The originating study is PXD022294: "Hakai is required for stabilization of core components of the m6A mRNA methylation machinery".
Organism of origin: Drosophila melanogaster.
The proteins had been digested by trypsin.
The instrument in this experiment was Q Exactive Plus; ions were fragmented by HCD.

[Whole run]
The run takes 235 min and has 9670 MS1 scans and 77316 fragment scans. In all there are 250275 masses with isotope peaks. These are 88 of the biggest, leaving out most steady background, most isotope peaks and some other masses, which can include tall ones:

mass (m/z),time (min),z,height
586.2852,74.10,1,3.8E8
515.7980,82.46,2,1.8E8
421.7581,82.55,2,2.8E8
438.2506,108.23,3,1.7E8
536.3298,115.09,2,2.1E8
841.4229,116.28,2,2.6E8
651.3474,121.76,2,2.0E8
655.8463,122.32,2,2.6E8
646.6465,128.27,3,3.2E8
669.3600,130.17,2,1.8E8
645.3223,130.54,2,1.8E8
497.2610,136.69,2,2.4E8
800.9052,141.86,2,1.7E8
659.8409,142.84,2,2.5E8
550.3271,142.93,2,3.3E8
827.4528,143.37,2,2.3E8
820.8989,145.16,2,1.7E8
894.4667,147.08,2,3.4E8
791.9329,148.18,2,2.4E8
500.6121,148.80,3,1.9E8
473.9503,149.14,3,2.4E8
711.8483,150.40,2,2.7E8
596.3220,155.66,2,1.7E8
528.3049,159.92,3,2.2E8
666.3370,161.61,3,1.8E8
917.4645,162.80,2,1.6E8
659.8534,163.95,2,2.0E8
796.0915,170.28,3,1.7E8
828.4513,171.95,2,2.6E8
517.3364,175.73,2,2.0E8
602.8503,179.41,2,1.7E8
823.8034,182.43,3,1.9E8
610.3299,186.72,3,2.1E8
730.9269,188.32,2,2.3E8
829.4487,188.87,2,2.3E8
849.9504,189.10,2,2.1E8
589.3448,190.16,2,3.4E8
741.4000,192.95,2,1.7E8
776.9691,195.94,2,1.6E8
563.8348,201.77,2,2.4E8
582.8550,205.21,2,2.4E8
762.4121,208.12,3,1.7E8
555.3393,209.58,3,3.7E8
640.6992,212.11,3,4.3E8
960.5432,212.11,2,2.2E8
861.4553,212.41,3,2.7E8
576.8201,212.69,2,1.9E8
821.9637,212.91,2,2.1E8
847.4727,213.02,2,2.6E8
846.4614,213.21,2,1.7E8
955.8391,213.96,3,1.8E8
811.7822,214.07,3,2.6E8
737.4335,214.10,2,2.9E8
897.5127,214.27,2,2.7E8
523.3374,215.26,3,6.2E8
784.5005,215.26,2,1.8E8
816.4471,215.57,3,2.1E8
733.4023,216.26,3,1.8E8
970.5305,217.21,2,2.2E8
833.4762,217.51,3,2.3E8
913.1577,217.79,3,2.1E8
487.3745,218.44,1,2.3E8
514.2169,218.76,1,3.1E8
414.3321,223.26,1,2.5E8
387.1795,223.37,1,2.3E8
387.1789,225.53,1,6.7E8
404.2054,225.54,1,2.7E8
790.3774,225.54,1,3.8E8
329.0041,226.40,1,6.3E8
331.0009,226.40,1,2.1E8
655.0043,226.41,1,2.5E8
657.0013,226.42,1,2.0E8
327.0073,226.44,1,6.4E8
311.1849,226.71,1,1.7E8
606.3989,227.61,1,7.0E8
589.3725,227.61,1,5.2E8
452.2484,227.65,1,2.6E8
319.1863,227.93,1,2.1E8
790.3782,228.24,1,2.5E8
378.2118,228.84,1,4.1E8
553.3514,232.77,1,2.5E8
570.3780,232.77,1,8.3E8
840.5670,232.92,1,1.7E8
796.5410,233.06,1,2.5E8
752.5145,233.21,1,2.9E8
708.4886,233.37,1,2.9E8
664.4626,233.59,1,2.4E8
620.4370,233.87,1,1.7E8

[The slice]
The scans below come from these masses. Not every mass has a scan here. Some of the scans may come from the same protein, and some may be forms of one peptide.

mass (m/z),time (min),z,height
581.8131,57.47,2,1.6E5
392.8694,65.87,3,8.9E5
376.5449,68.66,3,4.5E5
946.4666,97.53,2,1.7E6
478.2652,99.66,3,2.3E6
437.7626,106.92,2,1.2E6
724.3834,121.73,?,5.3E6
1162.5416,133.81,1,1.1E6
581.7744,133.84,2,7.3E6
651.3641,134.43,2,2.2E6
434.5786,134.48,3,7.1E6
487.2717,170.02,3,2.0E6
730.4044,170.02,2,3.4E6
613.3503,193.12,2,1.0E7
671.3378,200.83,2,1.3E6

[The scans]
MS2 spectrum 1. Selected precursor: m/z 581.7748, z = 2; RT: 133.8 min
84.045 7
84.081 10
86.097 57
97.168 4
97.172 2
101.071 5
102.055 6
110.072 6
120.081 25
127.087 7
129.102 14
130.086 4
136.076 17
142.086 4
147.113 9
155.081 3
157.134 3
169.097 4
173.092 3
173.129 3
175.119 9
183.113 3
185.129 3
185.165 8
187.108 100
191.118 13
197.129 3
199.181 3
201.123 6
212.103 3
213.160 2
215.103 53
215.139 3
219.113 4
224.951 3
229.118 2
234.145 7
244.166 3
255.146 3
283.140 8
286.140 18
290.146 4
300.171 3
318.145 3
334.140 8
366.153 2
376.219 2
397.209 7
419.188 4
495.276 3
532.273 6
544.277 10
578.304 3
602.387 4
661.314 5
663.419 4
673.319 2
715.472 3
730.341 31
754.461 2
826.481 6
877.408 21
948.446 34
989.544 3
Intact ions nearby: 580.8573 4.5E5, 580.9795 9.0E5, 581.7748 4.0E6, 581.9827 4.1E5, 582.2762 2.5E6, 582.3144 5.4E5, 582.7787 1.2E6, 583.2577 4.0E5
Peak identities:
| m/z | ion |
|---|---|
| 147.113 | y(1) |
| 234.145 | y(2) |
| 397.209 | y(3) |
| 544.277 | y(4) |
| 673.319 | y(5) |
| 730.341 | y(6) |
| 877.408 | y(7) |
| 948.446 | y(8) |
| 215.103 | b(2) |
| 286.140 | b(3) |
| 129.102 | y(1)-H2O |
| 130.086 | y(1)-NH3 |
| 187.108 | a(2) |
| 191.118 | internal AF-CO |
| 219.113 | internal AF |
| 334.140 | internal FGE |
| 84.045 | imm E-H2O |
| 84.081 | imm K-NH3 |
| 102.055 | imm E |
| 120.081 | imm F |
| 136.076 | imm Y |
Best hit: DVAFGEFYSK
Certainty: very strong, 99%

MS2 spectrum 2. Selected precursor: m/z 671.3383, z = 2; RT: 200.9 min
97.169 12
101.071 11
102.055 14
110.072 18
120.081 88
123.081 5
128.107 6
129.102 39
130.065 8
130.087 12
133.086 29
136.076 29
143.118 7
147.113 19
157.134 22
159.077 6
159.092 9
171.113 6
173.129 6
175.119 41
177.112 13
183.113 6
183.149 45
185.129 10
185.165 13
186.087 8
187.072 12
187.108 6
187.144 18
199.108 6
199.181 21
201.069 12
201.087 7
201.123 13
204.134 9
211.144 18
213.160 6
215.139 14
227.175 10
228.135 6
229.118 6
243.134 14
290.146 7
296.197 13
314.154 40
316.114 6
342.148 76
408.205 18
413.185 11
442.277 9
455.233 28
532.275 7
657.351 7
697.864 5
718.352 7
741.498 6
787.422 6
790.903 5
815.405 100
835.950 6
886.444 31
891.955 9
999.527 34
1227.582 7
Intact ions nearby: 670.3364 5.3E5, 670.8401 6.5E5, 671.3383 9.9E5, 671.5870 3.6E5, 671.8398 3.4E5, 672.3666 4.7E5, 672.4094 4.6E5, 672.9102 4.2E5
Peak identities:
| m/z | ion |
|---|---|
| 175.119 | y(1) |
| 290.146 | y(2) |
| 532.275 | y(4) |
| 718.352 | y(5) |
| 815.405 | y(6) |
| 408.205 | y(6)++ |
| 886.444 | y(7) |
| 999.527 | y(8) |
| 1227.582 | y(9) |
| 342.148 | b(2) |
| 455.233 | b(3) |
| 314.154 | a(2) |
| 413.185 | internal C(nem)LA |
| 102.055 | imm E |
| 159.092 | imm W |
Best hit: LC(nem)LAPWIEDR isolated at M+1
Certainty: very strong, 99%

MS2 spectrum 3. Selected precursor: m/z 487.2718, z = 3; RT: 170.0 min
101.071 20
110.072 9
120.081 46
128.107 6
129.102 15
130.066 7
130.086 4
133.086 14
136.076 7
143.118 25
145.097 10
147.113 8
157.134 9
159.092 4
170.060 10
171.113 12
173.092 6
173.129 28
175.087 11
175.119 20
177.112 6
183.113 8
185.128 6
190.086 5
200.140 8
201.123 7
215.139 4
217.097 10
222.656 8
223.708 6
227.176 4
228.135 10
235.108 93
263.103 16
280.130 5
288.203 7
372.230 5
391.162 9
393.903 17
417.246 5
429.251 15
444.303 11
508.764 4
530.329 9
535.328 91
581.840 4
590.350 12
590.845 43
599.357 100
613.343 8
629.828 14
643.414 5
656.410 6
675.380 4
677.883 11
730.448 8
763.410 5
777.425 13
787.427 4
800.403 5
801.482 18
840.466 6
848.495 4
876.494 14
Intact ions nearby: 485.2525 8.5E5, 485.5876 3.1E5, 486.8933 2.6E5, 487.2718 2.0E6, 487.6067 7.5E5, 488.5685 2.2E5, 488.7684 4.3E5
Peak identities:
| m/z | ion |
|---|---|
| 175.119 | y(1) |
| 288.203 | y(2) |
| 444.303 | y(3) |
| 222.656 | y(3)++ |
| 372.230 | y(6)++ |
| 429.251 | y(7)++ |
| 535.328 | y(9)++ |
| 599.357 | y(10)++ |
| 263.103 | b(2) |
| 391.162 | b(3) |
| 613.343 | y(5)-NH3 |
| 840.466 | y(7)-NH3 |
| 590.350 | y(10)-H2O++ |
| 590.845 | y(10)-NH3++ |
| 235.108 | a(2) |
| 157.134 | internal LA-CO |
| 185.128 | internal LA |
| 200.140 | internal QV-CO |
| 228.135 | internal QV |
| 101.071 | imm Q |
| 120.081 | imm F |
Best hit: DFQVLNLADRIR
Certainty: very strong, 99%

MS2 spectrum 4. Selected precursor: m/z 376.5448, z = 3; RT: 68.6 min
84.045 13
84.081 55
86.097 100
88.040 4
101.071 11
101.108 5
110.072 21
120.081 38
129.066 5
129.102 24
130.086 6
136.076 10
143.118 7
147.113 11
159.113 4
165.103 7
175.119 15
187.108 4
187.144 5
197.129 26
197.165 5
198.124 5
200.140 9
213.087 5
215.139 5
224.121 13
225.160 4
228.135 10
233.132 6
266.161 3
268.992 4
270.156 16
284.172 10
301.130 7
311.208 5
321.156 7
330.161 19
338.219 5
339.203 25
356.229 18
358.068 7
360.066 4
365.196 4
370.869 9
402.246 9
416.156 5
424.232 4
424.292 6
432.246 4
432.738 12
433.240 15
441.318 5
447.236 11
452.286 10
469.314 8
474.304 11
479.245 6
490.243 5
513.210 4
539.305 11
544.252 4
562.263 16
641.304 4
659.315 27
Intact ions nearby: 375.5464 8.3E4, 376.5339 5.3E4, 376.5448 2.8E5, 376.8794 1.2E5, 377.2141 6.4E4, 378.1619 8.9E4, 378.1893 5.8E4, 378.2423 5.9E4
Peak identities:
| m/z | ion |
|---|---|
| 147.113 | y(1) |
| 284.172 | y(2) |
| 447.236 | y(3) |
| 224.121 | y(3)++ |
| 562.263 | y(4) |
| 659.315 | y(5) |
| 330.161 | y(5)++ |
| 356.229 | b(3) |
| 469.314 | b(4) |
| 129.102 | y(1)-H2O |
| 130.086 | y(1)-NH3 |
| 266.161 | y(2)-H2O |
| 544.252 | y(4)-H2O |
| 641.304 | y(5)-H2O |
| 321.156 | y(5)-H2O++ |
| 225.160 | b(2)-NH3 |
| 338.219 | b(3)-H2O |
| 339.203 | b(3)-NH3 |
| 452.286 | b(4)-NH3 |
| 101.108 | a(1) |
| 441.318 | a(4) |
| 370.869 | prec-NH3+++ |
| 200.140 | internal LN-CO |
| 213.087 | internal PD |
| 228.135 | internal LN |
| 301.130 | internal YH |
| 416.156 | internal DYH |
| 513.210 | internal PDYH |
| 84.081 | imm K-NH3 |
| 86.097 | imm L/I |
| 88.040 | imm D |
| 110.072 | imm H |
| 136.076 | imm Y |
Best hit: KLNLPDYHK
Certainty: very strong, 99%

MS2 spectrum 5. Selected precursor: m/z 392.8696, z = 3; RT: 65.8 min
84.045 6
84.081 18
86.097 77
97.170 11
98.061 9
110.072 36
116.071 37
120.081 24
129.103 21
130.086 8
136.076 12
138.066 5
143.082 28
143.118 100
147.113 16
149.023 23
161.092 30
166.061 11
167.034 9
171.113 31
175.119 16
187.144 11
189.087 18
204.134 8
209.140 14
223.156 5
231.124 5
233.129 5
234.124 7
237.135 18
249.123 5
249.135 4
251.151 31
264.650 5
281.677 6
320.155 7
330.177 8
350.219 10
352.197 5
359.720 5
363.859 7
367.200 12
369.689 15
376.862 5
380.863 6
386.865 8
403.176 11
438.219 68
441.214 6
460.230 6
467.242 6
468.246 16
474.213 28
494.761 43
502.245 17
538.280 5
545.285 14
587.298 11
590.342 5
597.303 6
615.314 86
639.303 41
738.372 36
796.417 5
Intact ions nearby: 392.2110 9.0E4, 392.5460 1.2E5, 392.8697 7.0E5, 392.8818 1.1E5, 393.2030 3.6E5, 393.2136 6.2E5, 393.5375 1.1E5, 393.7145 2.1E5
Peak identities:
| m/z | ion |
|---|---|
| 175.119 | y(1) |
| 403.176 | y(2) |
| 502.245 | y(3) |
| 639.303 | y(4) |
| 320.155 | y(4)++ |
| 738.372 | y(5) |
| 369.689 | y(5)++ |
| 438.219 | y(6)++ |
| 494.761 | y(7)++ |
| 330.177 | y(7)+++ |
| 545.285 | y(8)++ |
| 363.859 | y(8)+++ |
| 189.087 | b(2) |
| 161.092 | a(2) |
| 386.865 | prec-H2O+++ |
| 350.219 | internal LHV |
| 352.197 | internal TLH |
| 86.097 | imm L/I |
| 110.072 | imm H |
Best hit: STLHVHVC(nem)R
Certainty: very strong, 99%

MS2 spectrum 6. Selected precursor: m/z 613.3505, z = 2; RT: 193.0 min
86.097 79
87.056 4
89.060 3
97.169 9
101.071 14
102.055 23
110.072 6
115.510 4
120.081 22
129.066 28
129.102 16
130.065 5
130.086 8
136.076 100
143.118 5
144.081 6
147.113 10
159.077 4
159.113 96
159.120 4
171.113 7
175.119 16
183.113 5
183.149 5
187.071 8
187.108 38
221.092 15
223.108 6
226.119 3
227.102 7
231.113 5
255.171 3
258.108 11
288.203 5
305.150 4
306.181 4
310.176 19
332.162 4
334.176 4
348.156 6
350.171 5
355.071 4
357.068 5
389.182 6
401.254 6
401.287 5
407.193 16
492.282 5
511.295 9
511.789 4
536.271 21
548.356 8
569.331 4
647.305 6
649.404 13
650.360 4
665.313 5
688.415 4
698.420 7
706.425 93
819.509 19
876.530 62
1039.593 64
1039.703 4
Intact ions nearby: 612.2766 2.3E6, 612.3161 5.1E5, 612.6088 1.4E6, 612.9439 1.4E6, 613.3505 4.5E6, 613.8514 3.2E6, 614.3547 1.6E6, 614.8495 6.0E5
Peak identities:
| m/z | ion |
|---|---|
| 175.119 | y(1) |
| 288.203 | y(2) |
| 401.287 | y(3) |
| 548.356 | y(4) |
| 649.404 | y(5) |
| 706.425 | y(6) |
| 819.509 | y(7) |
| 876.530 | y(8) |
| 1039.593 | y(9) |
| 187.108 | b(2) |
| 350.171 | b(3) |
| 407.193 | b(4) |
| 688.415 | y(6)-H2O |
| 401.254 | y(7)-H2O++ |
| 511.295 | y(9)-H2O++ |
| 511.789 | y(9)-NH3++ |
| 332.162 | b(3)-H2O |
| 389.182 | b(4)-H2O |
| 159.113 | a(2) |
| 143.118 | internal GI-CO |
| 159.077 | internal GT |
| 171.113 | internal GI |
| 221.092 | internal YG |
| 334.176 | internal YGI |
| 86.097 | imm L/I |
| 120.081 | imm F |
| 136.076 | imm Y |
Best hit: SVYGIGTFLLR
Certainty: very strong, 99%

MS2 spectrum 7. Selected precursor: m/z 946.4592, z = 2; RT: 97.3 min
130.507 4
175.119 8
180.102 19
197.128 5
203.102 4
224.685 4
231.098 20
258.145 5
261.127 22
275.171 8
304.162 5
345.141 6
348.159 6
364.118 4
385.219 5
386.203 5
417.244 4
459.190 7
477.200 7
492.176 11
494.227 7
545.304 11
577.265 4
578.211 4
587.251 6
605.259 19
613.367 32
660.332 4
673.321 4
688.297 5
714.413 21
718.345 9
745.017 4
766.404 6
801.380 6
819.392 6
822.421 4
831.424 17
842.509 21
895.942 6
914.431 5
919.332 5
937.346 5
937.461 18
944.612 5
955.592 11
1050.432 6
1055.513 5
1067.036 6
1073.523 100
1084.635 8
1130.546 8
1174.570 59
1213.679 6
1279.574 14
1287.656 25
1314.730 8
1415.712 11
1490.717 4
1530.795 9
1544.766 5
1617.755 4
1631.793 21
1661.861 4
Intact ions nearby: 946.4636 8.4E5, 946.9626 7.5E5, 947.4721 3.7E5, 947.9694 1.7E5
Peak identities:
| m/z | ion |
|---|---|
| 175.119 | y(1) |
| 304.162 | y(2) |
| 417.244 | y(3) |
| 545.304 | y(4) |
| 660.332 | y(5) |
| 1073.523 | y(9) |
| 1174.570 | y(10) |
| 1287.656 | y(11) |
| 1415.712 | y(12) |
| 1544.766 | y(13) |
| 1631.793 | y(14) |
| 261.127 | b(2) |
| 348.159 | b(3) |
| 477.200 | b(4) |
| 605.259 | b(5) |
| 718.345 | b(6) |
| 819.392 | b(7) |
| 1055.513 | y(9)-H2O |
| 197.128 | b(2)-CH4SO |
| 459.190 | b(4)-H2O |
| 587.251 | b(5)-H2O |
| 801.380 | b(7)-H2O |
| 577.265 | a(5) |
| 203.102 | internal TT |
| 345.141 | internal SEQ |
| 364.118 | internal M(ox)SE |
| 492.176 | internal M(ox)SEQ |
Best hit: IM(ox)SEQITPNTTDQLER
Certainty: very strong, 99%
Likely also present: TEMSETEEIKTPLQQK (2+), giving b(2) 231.098, y(2) 275.171, b(5) 578.211, y(5) 613.367, y(6) 714.413, y(7) 842.509, b(8) 937.346, y(8) 955.592, b(9) 1050.432, y(9) 1084.635, y(10) 1213.679, b(11) 1279.574, y(11) 1314.730, y(13) 1530.795

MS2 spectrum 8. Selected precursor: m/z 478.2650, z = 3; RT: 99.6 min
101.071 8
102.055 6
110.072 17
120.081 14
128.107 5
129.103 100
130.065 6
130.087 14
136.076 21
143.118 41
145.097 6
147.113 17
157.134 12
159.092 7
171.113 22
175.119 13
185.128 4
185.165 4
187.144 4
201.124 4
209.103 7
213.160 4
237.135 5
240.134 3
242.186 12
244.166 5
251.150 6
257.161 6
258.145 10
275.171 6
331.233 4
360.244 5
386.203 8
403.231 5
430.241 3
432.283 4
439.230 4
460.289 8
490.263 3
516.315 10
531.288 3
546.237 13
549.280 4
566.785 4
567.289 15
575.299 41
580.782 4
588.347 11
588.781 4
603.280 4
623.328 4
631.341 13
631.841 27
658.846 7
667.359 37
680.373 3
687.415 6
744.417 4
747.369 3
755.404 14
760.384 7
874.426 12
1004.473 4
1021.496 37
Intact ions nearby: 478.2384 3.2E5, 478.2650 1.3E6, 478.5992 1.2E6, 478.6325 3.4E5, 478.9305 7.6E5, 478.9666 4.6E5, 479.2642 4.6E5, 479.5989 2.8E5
Peak identities:
| m/z | ion |
|---|---|
| 147.113 | y(1) |
| 275.171 | y(2) |
| 403.231 | y(3) |
| 516.315 | y(4) |
| 631.341 | y(5) |
| 760.384 | y(6) |
| 874.426 | y(7) |
| 1021.496 | y(8) |
| 575.299 | y(9)++ |
| 631.841 | y(10)++ |
| 667.359 | y(11)++ |
| 171.113 | b(2) |
| 129.103 | y(1)-H2O |
| 130.087 | y(1)-NH3 |
| 257.161 | y(2)-H2O |
| 258.145 | y(2)-NH3 |
| 386.203 | y(3)-NH3 |
| 1004.473 | y(8)-NH3 |
| 566.785 | y(9)-NH3++ |
| 623.328 | y(10)-NH3++ |
| 658.846 | y(11)-NH3++ |
| 143.118 | a(2) |
| 157.134 | internal AL-CO |
| 185.128 | internal AL |
| 242.186 | internal LK |
| 460.289 | internal ALKF |
| 101.071 | imm Q |
| 102.055 | imm E |
| 120.081 | imm F |
Best hit: VALKFNEDLQQK
Certainty: very strong, 99%

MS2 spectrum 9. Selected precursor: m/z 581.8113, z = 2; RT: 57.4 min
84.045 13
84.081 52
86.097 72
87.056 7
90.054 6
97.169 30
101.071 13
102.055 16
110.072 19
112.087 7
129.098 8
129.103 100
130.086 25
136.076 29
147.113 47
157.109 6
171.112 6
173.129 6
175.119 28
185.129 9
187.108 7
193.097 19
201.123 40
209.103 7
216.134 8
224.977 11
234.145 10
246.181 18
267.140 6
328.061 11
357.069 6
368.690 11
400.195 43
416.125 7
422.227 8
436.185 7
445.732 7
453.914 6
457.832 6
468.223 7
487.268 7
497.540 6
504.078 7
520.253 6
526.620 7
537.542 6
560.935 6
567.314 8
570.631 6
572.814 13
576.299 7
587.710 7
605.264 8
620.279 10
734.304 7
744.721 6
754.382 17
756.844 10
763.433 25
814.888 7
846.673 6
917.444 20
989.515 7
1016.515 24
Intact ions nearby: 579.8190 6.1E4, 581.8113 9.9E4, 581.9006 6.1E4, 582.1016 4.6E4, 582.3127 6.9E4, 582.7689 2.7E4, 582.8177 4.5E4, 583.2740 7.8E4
Peak identities:
| m/z | ion |
|---|---|
| 147.113 | y(1) |
| 246.181 | y(2) |
| 567.314 | y(5) |
| 763.433 | y(7) |
| 400.195 | b(3) |
| 754.382 | b(7) |
| 917.444 | b(8) |
| 1016.515 | b(9) |
| 129.103 | y(1)-H2O |
| 130.086 | y(1)-NH3 |
| 368.690 | b(7)-H2O++ |
| 572.814 | prec-H2O++ |
| 84.045 | imm Q-NH3 |
| 84.081 | imm K-NH3 |
| 101.071 | imm Q |
| 112.087 | imm R-NH3 |
| 136.076 | imm Y |
Best hit: RQDPVTGYVK
Certainty: strong, 90%

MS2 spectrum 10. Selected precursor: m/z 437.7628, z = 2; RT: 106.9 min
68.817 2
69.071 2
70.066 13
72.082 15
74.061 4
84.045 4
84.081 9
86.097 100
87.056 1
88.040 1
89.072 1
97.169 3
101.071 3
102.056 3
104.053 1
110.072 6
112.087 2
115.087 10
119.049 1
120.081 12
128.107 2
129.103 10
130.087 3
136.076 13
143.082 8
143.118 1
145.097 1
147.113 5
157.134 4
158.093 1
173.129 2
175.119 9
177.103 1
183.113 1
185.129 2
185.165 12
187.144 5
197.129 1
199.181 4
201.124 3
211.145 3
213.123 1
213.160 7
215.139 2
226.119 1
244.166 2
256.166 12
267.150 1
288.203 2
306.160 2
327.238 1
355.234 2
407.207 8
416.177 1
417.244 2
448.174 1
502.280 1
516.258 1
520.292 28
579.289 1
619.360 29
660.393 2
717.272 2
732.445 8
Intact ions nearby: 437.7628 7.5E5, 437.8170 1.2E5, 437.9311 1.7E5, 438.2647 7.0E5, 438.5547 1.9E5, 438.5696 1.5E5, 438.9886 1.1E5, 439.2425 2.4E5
Peak identities:
| m/z | ion |
|---|---|
| 175.119 | y(1) |
| 306.160 | y(2) |
| 407.207 | y(3) |
| 520.292 | y(4) |
| 619.360 | y(5) |
| 732.445 | y(6) |
| 143.082 | b(2) |
| 256.166 | b(3) |
| 355.234 | b(4) |
| 158.093 | y(1)-NH3 |
| 502.280 | y(4)-H2O |
| 115.087 | a(2) |
| 327.238 | a(4) |
| 157.134 | internal AI-CO |
| 185.129 | internal AI |
| 185.165 | internal IV-CO |
| 187.144 | internal LT-CO |
| 197.129 | internal LT-H2O |
| 213.160 | internal IV |
| 215.139 | internal LT |
| 72.082 | imm V |
| 74.061 | imm T |
| 86.097 | imm L/I |
| 104.053 | imm M |
| 112.087 | imm R-NH3 |
Best hit: AAIVLTMR
Certainty: very strong, 99%

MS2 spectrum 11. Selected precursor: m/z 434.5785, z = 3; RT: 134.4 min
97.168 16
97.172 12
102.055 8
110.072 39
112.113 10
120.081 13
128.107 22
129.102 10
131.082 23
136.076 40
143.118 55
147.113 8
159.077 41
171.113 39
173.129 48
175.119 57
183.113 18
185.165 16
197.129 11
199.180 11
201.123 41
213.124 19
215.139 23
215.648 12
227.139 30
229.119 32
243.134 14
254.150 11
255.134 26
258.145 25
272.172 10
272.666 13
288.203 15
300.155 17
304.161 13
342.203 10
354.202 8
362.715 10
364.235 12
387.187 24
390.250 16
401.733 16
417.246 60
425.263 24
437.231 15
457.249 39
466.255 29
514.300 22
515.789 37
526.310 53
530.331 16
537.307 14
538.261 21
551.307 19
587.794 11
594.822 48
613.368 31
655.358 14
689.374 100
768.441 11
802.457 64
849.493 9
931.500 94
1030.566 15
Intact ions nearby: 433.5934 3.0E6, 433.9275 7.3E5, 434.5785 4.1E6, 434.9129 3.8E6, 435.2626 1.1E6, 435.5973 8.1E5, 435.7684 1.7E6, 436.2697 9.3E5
Peak identities:
| m/z | ion |
|---|---|
| 175.119 | y(1) |
| 288.203 | y(2) |
| 425.263 | y(3) |
| 526.310 | y(4) |
| 689.374 | y(5) |
| 802.457 | y(6) |
| 401.733 | y(6)++ |
| 931.500 | y(7) |
| 466.255 | y(7)++ |
| 1030.566 | y(8) |
| 515.789 | y(8)++ |
| 551.307 | y(9)++ |
| 594.822 | y(10)++ |
| 201.123 | b(2) |
| 457.249 | y(7)-H2O++ |
| 183.113 | b(2)-H2O |
| 254.150 | b(3)-H2O |
| 173.129 | a(2) |
| 131.082 | internal SA-CO |
| 143.118 | internal AV-CO |
| 159.077 | internal SA |
| 171.113 | internal AV |
| 215.139 | internal EL-CO |
| 229.119 | internal VE |
| 243.134 | internal EL |
| 258.145 | internal SAV |
| 300.155 | internal AVE |
| 342.203 | internal VEL |
| 387.187 | internal SAVE |
| 102.055 | imm E |
| 110.072 | imm H |
| 136.076 | imm Y |
Best hit: ISAVELYTHLR
Certainty: very strong, 99%
Likely also present: LLHYQLILER (3+), giving y(2) 304.161, b(3) 364.235, y(3) 417.246, y(4) 530.331, b(5) 655.358, b(6) 768.441

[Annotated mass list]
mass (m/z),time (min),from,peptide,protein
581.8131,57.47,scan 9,RQDPVTGYVK,a variant or close relative of Stat92E
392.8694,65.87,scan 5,STLHVHVC(nem)R,Stat92E
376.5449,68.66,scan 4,KLNLPDYHK,fs(1)h
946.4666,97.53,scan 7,IM(ox)SEQITPNTTDQLER,Stat92E
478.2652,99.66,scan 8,VALKFNEDLQQK,Stat92E
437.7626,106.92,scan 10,AAIVLTMR,Stat92E
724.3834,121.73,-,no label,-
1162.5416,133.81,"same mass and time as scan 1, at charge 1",DVAFGEFYSK,Stat92E
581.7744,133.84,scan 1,DVAFGEFYSK,Stat92E
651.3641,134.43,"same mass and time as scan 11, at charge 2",ISAVELYTHLR,Stat92E
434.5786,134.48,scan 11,ISAVELYTHLR,Stat92E
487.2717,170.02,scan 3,DFQVLNLADRIR,Stat92E
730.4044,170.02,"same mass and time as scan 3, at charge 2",DFQVLNLADRIR,Stat92E
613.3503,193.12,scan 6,SVYGIGTFLLR,Stat92E
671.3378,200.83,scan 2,LC(nem)LAPWIEDR isolated at M+1,Stat92E

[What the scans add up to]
- Scans 1, 2, 3, 5, 6, 7, 8, 9, 10 and 11: 10 peptides of Signal transducer and transcription activator (Stat92E, Q24151) or of its close relatives.